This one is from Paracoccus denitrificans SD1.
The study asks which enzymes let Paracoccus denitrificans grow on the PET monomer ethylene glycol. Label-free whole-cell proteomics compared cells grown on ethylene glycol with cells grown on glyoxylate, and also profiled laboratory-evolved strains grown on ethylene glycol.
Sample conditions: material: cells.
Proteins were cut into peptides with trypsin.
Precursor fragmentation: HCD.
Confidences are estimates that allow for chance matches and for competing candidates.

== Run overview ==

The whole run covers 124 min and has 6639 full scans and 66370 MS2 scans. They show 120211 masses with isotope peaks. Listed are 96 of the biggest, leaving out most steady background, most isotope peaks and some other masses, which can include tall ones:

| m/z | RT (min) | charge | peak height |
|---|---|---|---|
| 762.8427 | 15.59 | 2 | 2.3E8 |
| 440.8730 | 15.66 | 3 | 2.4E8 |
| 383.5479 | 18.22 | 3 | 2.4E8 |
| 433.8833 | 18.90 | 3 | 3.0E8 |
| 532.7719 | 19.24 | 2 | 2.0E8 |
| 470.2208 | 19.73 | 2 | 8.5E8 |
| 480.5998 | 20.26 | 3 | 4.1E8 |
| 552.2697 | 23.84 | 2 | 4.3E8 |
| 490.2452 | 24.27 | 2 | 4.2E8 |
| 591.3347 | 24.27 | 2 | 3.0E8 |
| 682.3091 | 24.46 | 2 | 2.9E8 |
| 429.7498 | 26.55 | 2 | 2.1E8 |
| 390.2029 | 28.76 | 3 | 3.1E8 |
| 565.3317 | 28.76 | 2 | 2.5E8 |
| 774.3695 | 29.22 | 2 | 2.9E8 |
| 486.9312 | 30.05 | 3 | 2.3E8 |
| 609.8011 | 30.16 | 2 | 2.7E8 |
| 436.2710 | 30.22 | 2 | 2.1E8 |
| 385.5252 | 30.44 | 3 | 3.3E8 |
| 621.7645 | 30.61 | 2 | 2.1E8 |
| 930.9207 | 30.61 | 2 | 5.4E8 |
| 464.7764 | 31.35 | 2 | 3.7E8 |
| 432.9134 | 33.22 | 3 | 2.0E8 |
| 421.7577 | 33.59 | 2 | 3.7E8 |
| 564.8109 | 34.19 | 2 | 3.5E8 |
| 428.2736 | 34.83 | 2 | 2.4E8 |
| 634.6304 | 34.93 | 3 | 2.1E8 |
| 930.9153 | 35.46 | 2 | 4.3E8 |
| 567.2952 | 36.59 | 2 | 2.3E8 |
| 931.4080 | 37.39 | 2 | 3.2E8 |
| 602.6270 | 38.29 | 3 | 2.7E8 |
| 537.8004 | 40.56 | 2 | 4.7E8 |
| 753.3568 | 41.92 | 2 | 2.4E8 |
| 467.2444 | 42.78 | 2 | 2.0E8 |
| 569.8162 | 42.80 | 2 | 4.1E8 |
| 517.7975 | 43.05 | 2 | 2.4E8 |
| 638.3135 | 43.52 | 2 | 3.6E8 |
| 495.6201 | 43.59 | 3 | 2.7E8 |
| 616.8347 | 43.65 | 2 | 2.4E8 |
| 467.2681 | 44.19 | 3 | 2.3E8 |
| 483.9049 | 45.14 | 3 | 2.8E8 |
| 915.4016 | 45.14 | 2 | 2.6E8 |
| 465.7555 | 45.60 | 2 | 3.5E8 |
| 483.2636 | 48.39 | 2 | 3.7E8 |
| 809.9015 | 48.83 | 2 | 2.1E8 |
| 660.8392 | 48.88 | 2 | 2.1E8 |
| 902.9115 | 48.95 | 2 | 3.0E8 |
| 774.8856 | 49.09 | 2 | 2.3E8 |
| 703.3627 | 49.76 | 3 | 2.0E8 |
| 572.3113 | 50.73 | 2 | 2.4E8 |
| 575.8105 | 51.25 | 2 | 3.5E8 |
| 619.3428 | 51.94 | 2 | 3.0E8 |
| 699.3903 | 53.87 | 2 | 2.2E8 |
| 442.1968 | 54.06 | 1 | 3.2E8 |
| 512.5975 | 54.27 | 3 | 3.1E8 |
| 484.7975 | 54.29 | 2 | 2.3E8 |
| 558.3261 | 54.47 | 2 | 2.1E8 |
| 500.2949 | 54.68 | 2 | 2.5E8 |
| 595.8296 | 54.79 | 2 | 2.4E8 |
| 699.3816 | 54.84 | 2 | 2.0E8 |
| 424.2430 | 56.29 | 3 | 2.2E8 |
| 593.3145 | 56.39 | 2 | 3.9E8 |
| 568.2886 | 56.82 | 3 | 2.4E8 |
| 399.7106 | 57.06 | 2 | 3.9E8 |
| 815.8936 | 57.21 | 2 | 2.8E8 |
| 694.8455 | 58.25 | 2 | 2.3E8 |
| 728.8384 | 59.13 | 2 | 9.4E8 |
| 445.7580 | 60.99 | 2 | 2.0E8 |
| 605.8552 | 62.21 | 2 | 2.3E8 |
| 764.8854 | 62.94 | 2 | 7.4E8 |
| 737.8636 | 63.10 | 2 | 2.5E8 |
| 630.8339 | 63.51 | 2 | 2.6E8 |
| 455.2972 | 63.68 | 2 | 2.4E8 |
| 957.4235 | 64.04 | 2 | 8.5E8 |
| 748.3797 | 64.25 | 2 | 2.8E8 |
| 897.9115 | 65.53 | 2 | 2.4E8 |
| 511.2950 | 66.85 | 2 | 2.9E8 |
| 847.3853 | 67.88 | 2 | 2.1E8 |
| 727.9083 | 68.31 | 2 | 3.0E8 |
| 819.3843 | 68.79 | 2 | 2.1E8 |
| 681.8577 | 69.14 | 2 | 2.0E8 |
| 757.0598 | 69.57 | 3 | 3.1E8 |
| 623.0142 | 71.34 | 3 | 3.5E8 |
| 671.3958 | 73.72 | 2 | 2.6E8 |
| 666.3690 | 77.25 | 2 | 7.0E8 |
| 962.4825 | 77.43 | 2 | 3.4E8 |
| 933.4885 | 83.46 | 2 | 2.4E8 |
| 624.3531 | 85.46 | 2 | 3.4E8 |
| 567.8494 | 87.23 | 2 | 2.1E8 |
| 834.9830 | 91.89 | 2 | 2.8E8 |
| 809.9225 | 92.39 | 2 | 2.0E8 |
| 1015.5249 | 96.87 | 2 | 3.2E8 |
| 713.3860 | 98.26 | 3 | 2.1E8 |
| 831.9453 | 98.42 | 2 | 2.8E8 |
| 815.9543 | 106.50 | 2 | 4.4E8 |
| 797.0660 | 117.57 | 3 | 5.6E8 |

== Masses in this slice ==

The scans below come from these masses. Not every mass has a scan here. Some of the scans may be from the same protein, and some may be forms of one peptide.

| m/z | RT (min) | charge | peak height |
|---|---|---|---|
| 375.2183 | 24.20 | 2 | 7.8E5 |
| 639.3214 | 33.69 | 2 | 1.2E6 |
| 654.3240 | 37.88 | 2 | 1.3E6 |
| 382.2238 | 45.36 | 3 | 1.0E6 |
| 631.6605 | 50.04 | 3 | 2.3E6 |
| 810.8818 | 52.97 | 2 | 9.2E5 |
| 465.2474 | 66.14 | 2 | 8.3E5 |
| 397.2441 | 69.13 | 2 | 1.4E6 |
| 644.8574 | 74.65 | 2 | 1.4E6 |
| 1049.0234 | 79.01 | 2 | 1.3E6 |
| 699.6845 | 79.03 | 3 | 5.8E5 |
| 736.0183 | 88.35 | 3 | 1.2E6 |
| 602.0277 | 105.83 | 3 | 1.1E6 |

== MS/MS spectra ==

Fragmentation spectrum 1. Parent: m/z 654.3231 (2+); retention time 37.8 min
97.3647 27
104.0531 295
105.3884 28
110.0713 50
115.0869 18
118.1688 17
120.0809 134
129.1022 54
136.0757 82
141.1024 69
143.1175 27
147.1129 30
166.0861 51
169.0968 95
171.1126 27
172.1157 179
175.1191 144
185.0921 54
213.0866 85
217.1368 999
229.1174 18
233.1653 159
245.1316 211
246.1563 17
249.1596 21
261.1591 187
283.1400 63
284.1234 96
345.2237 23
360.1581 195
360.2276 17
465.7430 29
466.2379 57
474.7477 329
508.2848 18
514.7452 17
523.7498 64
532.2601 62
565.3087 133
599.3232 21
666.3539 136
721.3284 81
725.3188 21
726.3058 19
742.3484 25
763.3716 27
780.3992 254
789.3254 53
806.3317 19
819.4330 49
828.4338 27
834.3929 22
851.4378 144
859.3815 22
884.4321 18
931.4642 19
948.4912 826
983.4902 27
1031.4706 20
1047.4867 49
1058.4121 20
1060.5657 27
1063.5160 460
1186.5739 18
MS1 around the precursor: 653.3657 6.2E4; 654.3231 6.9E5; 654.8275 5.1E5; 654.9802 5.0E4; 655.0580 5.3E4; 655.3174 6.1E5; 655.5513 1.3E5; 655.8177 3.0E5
Best candidate: MIDPANTGYVAR (0.99)
Source protein: CHAD domain containing protein (Pden_0072, A1AY45)
Matched peaks: 104.0531 -> imm M | 136.0757 -> imm Y | 141.1024 -> int PA-CO | 143.1175 -> int VA-CO | 169.0968 -> int PA | 171.1126 -> int VA | 175.1191 -> y1+ | 185.0921 -> int DP-CO | 213.0866 -> int DP | 217.1368 -> a2+ | 229.1174 -> int ID | 245.1316 -> b2+ | 246.1563 -> y2+ | 283.1400 -> int PAN | 284.1234 -> int DPA | 345.2237 -> y3+ | 360.1581 -> b3+ | 465.7430 -> y9-H2O++ | 466.2379 -> y9-NH3++ | 474.7477 -> y9++ | 508.2848 -> y4+ | 523.7498 -> y10-NH3++ | 532.2601 -> y10++ | 565.3087 -> y5+ | 666.3539 -> y6+ | 726.3058 -> b7-NH3+ | 763.3716 -> y7-NH3+ | 780.3992 -> y7+ | 851.4378 -> y8+ | 931.4642 -> y9-NH3+ | 948.4912 -> y9+ | 1063.5160 -> y10+

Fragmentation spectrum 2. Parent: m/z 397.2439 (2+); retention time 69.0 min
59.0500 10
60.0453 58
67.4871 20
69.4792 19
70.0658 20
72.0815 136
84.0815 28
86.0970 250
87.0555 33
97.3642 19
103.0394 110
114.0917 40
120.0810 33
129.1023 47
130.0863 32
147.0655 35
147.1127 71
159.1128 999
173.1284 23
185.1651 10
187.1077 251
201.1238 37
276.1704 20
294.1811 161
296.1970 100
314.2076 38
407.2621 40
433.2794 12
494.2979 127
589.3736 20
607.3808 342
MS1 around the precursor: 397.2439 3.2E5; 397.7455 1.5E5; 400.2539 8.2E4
Best candidate: SVLSLFK (0.99)
Source protein: CHAD domain containing protein (Pden_0072, A1AY45)
Matched peaks: 60.0453 -> a1+ | 72.0815 -> imm V | 84.0815 -> imm K-NH3 | 86.0970 -> imm L/I | 120.0810 -> imm F | 129.1023 -> y1-H2O+ | 130.0863 -> y1-NH3+ | 147.1127 -> y1+ | 159.1128 -> a2+ | 173.1284 -> int LS-CO | 187.1077 -> b2+ | 201.1238 -> int LS | 276.1704 -> y2-H2O+ | 294.1811 -> y2+ | 296.1970 -> int LSL-H2O | 314.2076 -> int LSL | 407.2621 -> y3+ | 494.2979 -> y4+ | 589.3736 -> y5-H2O+ | 607.3808 -> y5+

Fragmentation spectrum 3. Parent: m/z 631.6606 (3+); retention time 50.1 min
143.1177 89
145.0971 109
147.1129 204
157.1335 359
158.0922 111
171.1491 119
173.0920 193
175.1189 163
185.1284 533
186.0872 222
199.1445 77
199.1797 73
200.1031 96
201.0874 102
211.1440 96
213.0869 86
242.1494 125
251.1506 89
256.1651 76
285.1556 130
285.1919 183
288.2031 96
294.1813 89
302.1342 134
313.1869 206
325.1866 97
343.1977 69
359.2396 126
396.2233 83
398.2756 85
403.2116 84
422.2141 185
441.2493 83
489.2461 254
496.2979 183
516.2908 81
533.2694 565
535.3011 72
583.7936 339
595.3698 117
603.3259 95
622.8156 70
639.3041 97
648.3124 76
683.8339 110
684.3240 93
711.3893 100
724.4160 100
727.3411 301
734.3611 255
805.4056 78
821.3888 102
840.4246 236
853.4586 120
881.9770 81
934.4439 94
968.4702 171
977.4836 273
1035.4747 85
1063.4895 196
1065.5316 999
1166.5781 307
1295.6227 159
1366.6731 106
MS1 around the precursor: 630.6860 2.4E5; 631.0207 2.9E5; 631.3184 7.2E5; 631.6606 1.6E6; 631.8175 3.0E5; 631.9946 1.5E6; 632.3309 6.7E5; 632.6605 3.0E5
Best candidate: IAAGLTAETPDEEVHALR (0.99)
Source protein: CHAD domain containing protein (Pden_0072, A1AY45)
Matched peaks: 145.0971 -> int TA-CO | 157.1335 -> a2+ | 158.0922 -> y1-NH3+ | 173.0920 -> int TA | 175.1189 -> y1+ | 185.1284 -> b2+ | 200.1031 -> int AAG | 201.0874 -> int AE | 213.0869 -> int PD | 242.1494 -> int AGL | 256.1651 -> b3+ | 285.1919 -> a4+ | 288.2031 -> y2+ | 302.1342 -> int TAE | 313.1869 -> b4+ | 343.1977 -> int AGLT | 359.2396 -> y3+ | 496.2979 -> y4+ | 533.2694 -> y9++ | 583.7936 -> y10++ | 595.3698 -> y5+ | 639.3041 -> y11-H2O++ | 648.3124 -> y11++ | 683.8339 -> y12++ | 724.4160 -> y6+ | 734.3611 -> y13++ | 853.4586 -> y7+ | 968.4702 -> y8+ | 1065.5316 -> y9+ | 1166.5781 -> y10+ | 1295.6227 -> y11+

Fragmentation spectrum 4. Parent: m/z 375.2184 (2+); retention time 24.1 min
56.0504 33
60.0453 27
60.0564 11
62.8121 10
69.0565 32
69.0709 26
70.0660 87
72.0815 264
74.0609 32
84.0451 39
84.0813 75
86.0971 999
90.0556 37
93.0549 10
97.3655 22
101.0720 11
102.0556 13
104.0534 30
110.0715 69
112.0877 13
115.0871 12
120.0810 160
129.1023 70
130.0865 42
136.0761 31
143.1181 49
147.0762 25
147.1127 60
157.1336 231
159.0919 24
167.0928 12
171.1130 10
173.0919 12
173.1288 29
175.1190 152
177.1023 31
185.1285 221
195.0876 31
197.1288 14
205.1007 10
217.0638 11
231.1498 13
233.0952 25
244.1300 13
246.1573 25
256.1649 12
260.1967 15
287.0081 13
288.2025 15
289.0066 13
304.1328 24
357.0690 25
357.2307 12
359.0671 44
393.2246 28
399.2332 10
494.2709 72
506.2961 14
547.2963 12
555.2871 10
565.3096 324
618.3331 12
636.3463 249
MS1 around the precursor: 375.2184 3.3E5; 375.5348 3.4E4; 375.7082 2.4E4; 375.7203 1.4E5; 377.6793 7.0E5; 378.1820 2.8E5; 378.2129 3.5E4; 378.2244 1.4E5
Best candidate: IAATFAR (0.99)
Source protein: CHAD domain containing protein (Pden_0072, A1AY45)
Matched peaks: 74.0609 -> imm T | 86.0971 -> imm L/I | 112.0877 -> imm R-NH3 | 120.0810 -> imm F | 157.1336 -> a2+ | 173.0919 -> int AT | 175.1190 -> y1+ | 185.1285 -> b2+ | 244.1300 -> int AAT | 246.1573 -> y2+ | 256.1649 -> b3+ | 393.2246 -> y3+ | 494.2709 -> y4+ | 547.2963 -> y5-H2O+ | 565.3096 -> y5+ | 618.3331 -> y6-H2O+ | 636.3463 -> y6+

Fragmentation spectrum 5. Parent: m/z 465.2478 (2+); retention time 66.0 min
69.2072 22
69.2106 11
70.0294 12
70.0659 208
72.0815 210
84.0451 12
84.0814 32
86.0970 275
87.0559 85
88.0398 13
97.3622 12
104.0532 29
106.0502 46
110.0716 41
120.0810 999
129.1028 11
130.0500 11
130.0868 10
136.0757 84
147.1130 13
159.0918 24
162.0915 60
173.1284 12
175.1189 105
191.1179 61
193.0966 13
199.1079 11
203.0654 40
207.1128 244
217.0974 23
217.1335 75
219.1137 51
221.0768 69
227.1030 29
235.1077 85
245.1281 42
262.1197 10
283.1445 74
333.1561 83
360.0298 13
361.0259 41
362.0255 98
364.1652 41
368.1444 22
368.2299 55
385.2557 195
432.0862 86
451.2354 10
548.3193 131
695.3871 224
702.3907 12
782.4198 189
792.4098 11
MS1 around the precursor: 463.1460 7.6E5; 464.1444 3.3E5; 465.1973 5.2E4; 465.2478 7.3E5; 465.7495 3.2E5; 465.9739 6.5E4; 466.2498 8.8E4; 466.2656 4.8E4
Best candidate: FSFYPIR (0.99)
Source protein: Copper-binding protein (Pden_3005, A1B6E4)
Matched peaks: 70.0659 -> imm P | 86.0970 -> imm L/I | 120.0810 -> imm F | 136.0757 -> imm Y | 175.1189 -> y1+ | 207.1128 -> a2+ | 217.0974 -> b2-H2O+ | 235.1077 -> b2+ | 364.1652 -> b3-H2O+ | 368.2299 -> y3-NH3+ | 385.2557 -> y3+ | 548.3193 -> y4+ | 695.3871 -> y5+ | 782.4198 -> y6+

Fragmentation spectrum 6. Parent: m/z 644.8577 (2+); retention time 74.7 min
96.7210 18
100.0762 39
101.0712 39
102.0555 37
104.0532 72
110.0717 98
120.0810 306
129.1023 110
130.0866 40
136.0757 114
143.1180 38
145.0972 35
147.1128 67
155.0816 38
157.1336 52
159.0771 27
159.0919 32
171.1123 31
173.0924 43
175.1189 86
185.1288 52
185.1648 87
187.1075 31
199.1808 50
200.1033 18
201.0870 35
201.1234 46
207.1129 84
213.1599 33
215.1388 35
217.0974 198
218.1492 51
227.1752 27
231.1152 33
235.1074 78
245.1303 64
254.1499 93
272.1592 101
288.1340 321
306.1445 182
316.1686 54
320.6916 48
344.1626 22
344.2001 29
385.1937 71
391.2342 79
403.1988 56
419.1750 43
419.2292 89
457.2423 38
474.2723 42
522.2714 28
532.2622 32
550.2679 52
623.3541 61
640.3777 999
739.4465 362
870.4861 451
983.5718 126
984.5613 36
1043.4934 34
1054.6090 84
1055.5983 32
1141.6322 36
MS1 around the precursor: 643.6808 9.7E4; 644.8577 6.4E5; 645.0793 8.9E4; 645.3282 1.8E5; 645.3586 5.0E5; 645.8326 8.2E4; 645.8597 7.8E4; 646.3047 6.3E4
Best candidate: FSALMVPTGPLR (0.99)
Source protein: CHAD domain containing protein (Pden_0072, A1AY45)
Matched peaks: 104.0532 -> imm M | 120.0810 -> imm F | 155.0816 -> int GP | 157.1336 -> int AL-CO | 159.0771 -> int SA | 175.1189 -> y1+ | 185.1288 -> int AL | 207.1129 -> a2+ | 217.0974 -> b2-H2O+ | 231.1152 -> int MV | 235.1074 -> b2+ | 245.1303 -> int LM | 254.1499 -> int SAL-H2O | 272.1592 -> int SAL | 288.1340 -> b3-H2O+ | 306.1445 -> b3+ | 316.1686 -> int ALM | 320.6916 -> y6++ | 344.2001 -> int LMV | 391.2342 -> a4+ | 403.1988 -> int SALM | 419.2292 -> b4+ | 522.2714 -> a5+ | 532.2622 -> b5-H2O+ | 550.2679 -> b5+ | 623.3541 -> y6-NH3+ | 640.3777 -> y6+ | 739.4465 -> y7+ | 870.4861 -> y8+ | 983.5718 -> y9+ | 1054.6090 -> y10+ | 1141.6322 -> y11+

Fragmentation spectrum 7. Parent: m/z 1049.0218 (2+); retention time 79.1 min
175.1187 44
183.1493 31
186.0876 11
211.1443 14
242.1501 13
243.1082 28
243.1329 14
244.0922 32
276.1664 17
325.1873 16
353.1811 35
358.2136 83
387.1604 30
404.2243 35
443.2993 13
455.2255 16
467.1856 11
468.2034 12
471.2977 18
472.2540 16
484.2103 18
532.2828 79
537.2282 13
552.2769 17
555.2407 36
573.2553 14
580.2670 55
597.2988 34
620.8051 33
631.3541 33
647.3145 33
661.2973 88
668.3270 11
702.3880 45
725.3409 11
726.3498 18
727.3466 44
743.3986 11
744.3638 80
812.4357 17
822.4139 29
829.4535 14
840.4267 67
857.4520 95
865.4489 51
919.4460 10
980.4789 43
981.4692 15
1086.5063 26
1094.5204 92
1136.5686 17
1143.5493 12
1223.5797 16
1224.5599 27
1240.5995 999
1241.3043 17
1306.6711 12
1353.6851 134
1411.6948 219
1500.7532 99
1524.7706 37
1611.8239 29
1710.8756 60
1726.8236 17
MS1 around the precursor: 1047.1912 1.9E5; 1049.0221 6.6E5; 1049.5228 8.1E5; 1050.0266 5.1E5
Best candidate: ELQDSLGLFNDYAVQQTR (0.90)
Source protein: CHAD domain containing protein (Pden_0072, A1AY45)
Matched peaks: 175.1187 -> y1+ | 243.1329 -> b2+ | 276.1664 -> y2+ | 353.1811 -> b3-H2O+ | 404.2243 -> y3+ | 468.2034 -> b4-H2O+ | 532.2828 -> y4+ | 555.2407 -> b5-H2O+ | 573.2553 -> b5+ | 631.3541 -> y5+ | 668.3270 -> b6-H2O+ | 702.3880 -> y6+ | 725.3409 -> b7-H2O+ | 865.4489 -> y7+ | 919.4460 -> y16-NH3++ | 980.4789 -> y8+ | 1094.5204 -> y9+ | 1223.5797 -> y10-H2O+ | 1224.5599 -> y10-NH3+ | 1411.6948 -> y12+ | 1524.7706 -> y13+ | 1611.8239 -> y14+ | 1726.8236 -> y15+

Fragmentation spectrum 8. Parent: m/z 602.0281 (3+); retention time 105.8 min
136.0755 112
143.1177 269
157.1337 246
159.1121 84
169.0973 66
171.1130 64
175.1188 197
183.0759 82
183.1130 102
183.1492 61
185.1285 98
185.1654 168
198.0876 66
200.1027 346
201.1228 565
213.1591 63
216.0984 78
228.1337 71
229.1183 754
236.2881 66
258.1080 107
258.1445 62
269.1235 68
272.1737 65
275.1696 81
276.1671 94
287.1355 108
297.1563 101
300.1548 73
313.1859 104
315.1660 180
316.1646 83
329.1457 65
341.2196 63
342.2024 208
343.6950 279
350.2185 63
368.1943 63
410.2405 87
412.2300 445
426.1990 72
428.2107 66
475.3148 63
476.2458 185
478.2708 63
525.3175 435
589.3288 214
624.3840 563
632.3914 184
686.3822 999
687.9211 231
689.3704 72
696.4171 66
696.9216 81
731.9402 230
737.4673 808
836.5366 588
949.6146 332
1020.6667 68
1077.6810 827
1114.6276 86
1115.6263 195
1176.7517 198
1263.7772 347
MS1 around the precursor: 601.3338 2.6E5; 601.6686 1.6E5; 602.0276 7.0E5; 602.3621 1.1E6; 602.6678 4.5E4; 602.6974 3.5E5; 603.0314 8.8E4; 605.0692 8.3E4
Best candidate: LDIAQSVGALVIVLHQK (0.99)
Source protein: CHAD domain containing protein (Pden_0072, A1AY45)
Matched peaks: 157.1337 -> int IA-CO | 185.1285 -> int IA | 185.1654 -> int LV-CO | 198.0876 -> int QS-H2O | 200.1027 -> int AQ | 201.1228 -> a2+ | 213.1591 -> int LV | 216.0984 -> int QS | 228.1337 -> int VGA | 229.1183 -> b2+ | 258.1445 -> y2-NH3+ | 269.1235 -> int AQS-H2O | 275.1696 -> y2+ | 287.1355 -> int AQS | 297.1563 -> int QSV-H2O | 300.1548 -> int DIA | 313.1859 -> int IAQ | 315.1660 -> int QSV | 341.2196 -> int VGAL | 342.2024 -> b3+ | 350.2185 -> int VLH | 412.2300 -> y3+ | 428.2107 -> int DIAQ | 475.3148 -> y8++ | 525.3175 -> y4+ | 624.3840 -> y5+ | 632.3914 -> y12++ | 696.4171 -> y13++ | 696.9216 -> y13++ iso1 | 731.9402 -> y14++ | 737.4673 -> y6+ | 836.5366 -> y7+ | 949.6146 -> y8+ | 1020.6667 -> y9+ | 1077.6810 -> y10+ | 1176.7517 -> y11+ | 1263.7772 -> y12+

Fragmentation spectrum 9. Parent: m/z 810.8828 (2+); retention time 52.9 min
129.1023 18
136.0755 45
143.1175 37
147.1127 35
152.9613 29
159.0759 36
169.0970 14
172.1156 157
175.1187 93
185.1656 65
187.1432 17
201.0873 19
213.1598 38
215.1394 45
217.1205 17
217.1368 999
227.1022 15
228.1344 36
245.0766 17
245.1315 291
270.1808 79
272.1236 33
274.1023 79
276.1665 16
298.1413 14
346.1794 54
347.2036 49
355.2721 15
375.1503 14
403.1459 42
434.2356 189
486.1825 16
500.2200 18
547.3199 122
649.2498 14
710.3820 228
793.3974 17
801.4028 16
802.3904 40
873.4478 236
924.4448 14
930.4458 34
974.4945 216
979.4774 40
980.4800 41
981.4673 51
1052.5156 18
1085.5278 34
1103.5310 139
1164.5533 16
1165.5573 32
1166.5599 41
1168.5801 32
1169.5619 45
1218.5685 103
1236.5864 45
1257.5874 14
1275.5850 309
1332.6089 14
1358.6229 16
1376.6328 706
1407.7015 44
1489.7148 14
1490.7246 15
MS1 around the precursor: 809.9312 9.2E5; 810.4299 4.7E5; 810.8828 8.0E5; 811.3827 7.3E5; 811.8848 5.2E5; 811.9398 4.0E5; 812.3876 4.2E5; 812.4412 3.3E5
Best candidate: MITGDETYYLSATR (0.99)
Source protein: CHAD domain containing protein (Pden_0072, A1AY45)
Matched peaks: 136.0755 -> imm Y | 159.0759 -> int TG | 175.1187 -> y1+ | 187.1432 -> int IT-CO | 215.1394 -> int IT | 217.1368 -> a2+ | 245.0766 -> int DE | 245.1315 -> b2+ | 274.1023 -> int TGD | 276.1665 -> y2+ | 346.1794 -> b3+ | 347.2036 -> y3+ | 403.1459 -> int TGDE | 434.2356 -> y4+ | 500.2200 -> b5-H2O+ | 547.3199 -> y5+ | 710.3820 -> y6+ | 873.4478 -> y7+ | 974.4945 -> y8+ | 1085.5278 -> y9-H2O+ | 1103.5310 -> y9+ | 1218.5685 -> y10+ | 1275.5850 -> y11+ | 1358.6229 -> y12-H2O+ | 1376.6328 -> y12+ | 1489.7148 -> y13+ | 1490.7246 -> y13+ iso1

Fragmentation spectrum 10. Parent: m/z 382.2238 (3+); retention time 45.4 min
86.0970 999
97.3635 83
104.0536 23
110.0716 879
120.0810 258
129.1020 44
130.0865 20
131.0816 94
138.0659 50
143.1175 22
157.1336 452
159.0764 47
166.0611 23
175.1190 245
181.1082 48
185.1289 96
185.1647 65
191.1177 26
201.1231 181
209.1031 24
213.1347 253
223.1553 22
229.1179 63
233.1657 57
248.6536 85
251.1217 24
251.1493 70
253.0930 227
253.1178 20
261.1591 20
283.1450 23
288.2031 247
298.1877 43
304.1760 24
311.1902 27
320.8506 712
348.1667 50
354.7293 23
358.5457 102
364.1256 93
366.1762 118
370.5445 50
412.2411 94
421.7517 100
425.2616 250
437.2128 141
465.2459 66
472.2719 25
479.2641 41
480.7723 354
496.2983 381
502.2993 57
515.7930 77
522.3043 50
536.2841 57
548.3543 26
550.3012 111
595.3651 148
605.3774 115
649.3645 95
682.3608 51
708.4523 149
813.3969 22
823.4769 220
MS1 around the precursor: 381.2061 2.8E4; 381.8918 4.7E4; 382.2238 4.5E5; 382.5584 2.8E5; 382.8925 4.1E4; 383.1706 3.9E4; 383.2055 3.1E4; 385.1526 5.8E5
Best candidate: ALHDLVAHLR (0.99)
Source protein: CHAD domain containing protein (Pden_0072, A1AY45)
Matched peaks: 86.0970 -> imm L/I | 110.0716 -> imm H | 157.1336 -> a2+ | 175.1190 -> y1+ | 181.1082 -> int AH-CO | 185.1289 -> b2+ | 201.1231 -> int DL-CO | 209.1031 -> int AH | 213.1347 -> y3++ | 223.1553 -> int LH-CO | 229.1179 -> int DL | 248.6536 -> y4++ | 251.1493 -> int LH | 253.0930 -> int HD | 288.2031 -> y2+ | 298.1877 -> y5++ | 304.1760 -> b3-H2O+ | 320.8506 -> y8+++ | 354.7293 -> y6++ | 358.5457 -> y9+++ | 366.1762 -> int LHD | 412.2411 -> y7++ | 425.2616 -> y3+ | 437.2128 -> b4+ | 465.2459 -> int HDLV | 479.2641 -> int LHDL | 480.7723 -> y8++ | 496.2983 -> y4+ | 522.3043 -> a5+ | 550.3012 -> b5+ | 595.3651 -> y5+ | 649.3645 -> b6+ | 708.4523 -> y6+ | 823.4769 -> y7+

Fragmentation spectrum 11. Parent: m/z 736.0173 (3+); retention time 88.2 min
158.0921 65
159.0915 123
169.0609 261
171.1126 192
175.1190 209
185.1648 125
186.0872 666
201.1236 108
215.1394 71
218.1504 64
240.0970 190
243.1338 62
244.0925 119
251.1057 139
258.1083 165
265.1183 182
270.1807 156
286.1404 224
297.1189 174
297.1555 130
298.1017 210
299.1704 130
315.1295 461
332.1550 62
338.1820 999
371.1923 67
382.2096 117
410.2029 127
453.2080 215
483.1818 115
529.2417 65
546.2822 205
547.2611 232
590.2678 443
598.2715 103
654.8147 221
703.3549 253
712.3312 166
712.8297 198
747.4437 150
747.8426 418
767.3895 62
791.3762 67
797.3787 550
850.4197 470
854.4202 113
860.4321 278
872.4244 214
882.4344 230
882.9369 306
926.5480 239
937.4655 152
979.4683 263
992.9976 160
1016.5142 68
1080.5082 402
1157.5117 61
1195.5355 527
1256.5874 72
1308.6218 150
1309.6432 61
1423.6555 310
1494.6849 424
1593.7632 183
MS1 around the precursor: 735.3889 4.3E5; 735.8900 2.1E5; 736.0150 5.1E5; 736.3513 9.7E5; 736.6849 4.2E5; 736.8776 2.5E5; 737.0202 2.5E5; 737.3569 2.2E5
Best candidate: ANEQGIVADLDTEFLHDYR (0.99)
Source protein: CHAD domain containing protein (Pden_0072, A1AY45)
Matched peaks: 158.0921 -> a2+ | 169.0609 -> b2-NH3+ | 171.1126 -> int GI | 175.1190 -> y1+ | 186.0872 -> b2+ | 240.0970 -> int EQ-H2O | 244.0925 -> int NE | 258.1083 -> int EQ | 270.1807 -> int GIV | 286.1404 -> int VAD | 297.1189 -> b3-H2O+ | 298.1017 -> b3-NH3+ | 299.1704 -> int QGI | 315.1295 -> b3+ | 338.1820 -> y2+ | 453.2080 -> y3+ | 483.1818 -> b5-NH3+ | 529.2417 -> int LHDY | 590.2678 -> y4+ | 598.2715 -> y9++ | 654.8147 -> y10++ | 703.3549 -> y5+ | 712.3312 -> y11++ | 712.8297 -> y11++ iso1 | 747.8426 -> y12++ | 797.3787 -> y13++ | 850.4197 -> y6+ | 882.4344 -> y15++ | 882.9369 -> y15++ iso1 | 937.4655 -> y16-H2O++ | 979.4683 -> y7+ | 1080.5082 -> y8+ | 1195.5355 -> y9+ | 1308.6218 -> y10+ | 1423.6555 -> y11+ | 1494.6849 -> y12+ | 1593.7632 -> y13+

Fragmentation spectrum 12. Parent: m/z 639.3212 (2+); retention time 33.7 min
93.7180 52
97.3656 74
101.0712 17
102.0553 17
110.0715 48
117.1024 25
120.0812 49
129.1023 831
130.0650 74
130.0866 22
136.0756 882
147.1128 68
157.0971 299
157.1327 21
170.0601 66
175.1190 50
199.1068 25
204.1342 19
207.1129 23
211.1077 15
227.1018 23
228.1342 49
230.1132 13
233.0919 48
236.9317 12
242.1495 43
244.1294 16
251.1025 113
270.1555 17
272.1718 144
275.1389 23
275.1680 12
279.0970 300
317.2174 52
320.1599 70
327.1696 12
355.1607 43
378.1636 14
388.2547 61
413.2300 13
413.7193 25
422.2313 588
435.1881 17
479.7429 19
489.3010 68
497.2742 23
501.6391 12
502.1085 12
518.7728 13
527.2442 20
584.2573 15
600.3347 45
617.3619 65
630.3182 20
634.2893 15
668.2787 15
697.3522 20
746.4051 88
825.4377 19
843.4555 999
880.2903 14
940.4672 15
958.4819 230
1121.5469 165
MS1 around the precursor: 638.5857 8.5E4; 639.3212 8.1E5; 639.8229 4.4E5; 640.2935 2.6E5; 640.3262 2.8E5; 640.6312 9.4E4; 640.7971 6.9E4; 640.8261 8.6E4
Best candidate: GVYDPEQTAGLK (0.99)
Source protein: CHAD domain containing protein (Pden_0072, A1AY45)
Matched peaks: 101.0712 -> imm Q | 102.0553 -> imm E | 129.1023 -> a2+ | 130.0866 -> y1-NH3+ | 136.0756 -> imm Y | 147.1128 -> y1+ | 157.0971 -> b2+ | 199.1068 -> int PE-CO | 227.1018 -> int PE | 230.1132 -> int QT | 242.1495 -> int AGL | 251.1025 -> int YD-CO | 279.0970 -> int YD | 317.2174 -> y3+ | 320.1599 -> b3+ | 355.1607 -> int PEQ | 378.1636 -> int VYD | 388.2547 -> y4+ | 413.2300 -> y8-H2O++ | 413.7193 -> y8-NH3++ | 422.2313 -> y8++ | 435.1881 -> b4+ | 479.7429 -> y9++ | 489.3010 -> y5+ | 527.2442 -> int PEQTA | 600.3347 -> y6-NH3+ | 617.3619 -> y6+ | 630.3182 -> p-H2O++ | 746.4051 -> y7+ | 825.4377 -> y8-H2O+ | 843.4555 -> y8+ | 940.4672 -> y9-H2O+ | 958.4819 -> y9+ | 1121.5469 -> y10+

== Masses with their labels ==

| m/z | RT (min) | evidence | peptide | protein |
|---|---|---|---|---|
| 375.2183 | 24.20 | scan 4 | IAATFAR | CHAD domain containing protein (A1AY45) |
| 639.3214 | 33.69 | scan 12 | GVYDPEQTAGLK | CHAD domain containing protein (A1AY45) |
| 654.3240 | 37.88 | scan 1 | MIDPANTGYVAR | CHAD domain containing protein (A1AY45) |
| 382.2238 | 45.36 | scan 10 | ALHDLVAHLR | CHAD domain containing protein (A1AY45) |
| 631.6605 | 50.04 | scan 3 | IAAGLTAETPDEEVHALR | CHAD domain containing protein (A1AY45) |
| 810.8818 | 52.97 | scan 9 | MITGDETYYLSATR | CHAD domain containing protein (A1AY45) |
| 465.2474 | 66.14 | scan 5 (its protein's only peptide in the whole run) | FSFYPIR | Copper-binding protein (A1B6E4) (rests on one peptide) |
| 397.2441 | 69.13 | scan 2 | SVLSLFK | CHAD domain containing protein (A1AY45) |
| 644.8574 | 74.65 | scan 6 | FSALMVPTGPLR | CHAD domain containing protein (A1AY45) |
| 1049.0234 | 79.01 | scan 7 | ELQDSLGLFNDYAVQQTR | CHAD domain containing protein (A1AY45) |
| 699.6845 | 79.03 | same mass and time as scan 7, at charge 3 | ELQDSLGLFNDYAVQQTR | CHAD domain containing protein (A1AY45) |
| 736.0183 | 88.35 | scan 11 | ANEQGIVADLDTEFLHDYR | CHAD domain containing protein (A1AY45) |
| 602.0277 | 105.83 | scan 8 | LDIAQSVGALVIVLHQK | CHAD domain containing protein (A1AY45) |

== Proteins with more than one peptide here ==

- Scans 1, 2, 3, 4, 6, 7, 8, 9, 10, 11 and 12: 11 peptides of CHAD domain containing protein (Pden_0072, A1AY45). These scans cover residues 1-14, 158-167, 182-193, 221-239, 247-265, 268-279, 375-392, 423-440, 455-471 and 479-485 of its 505 residues.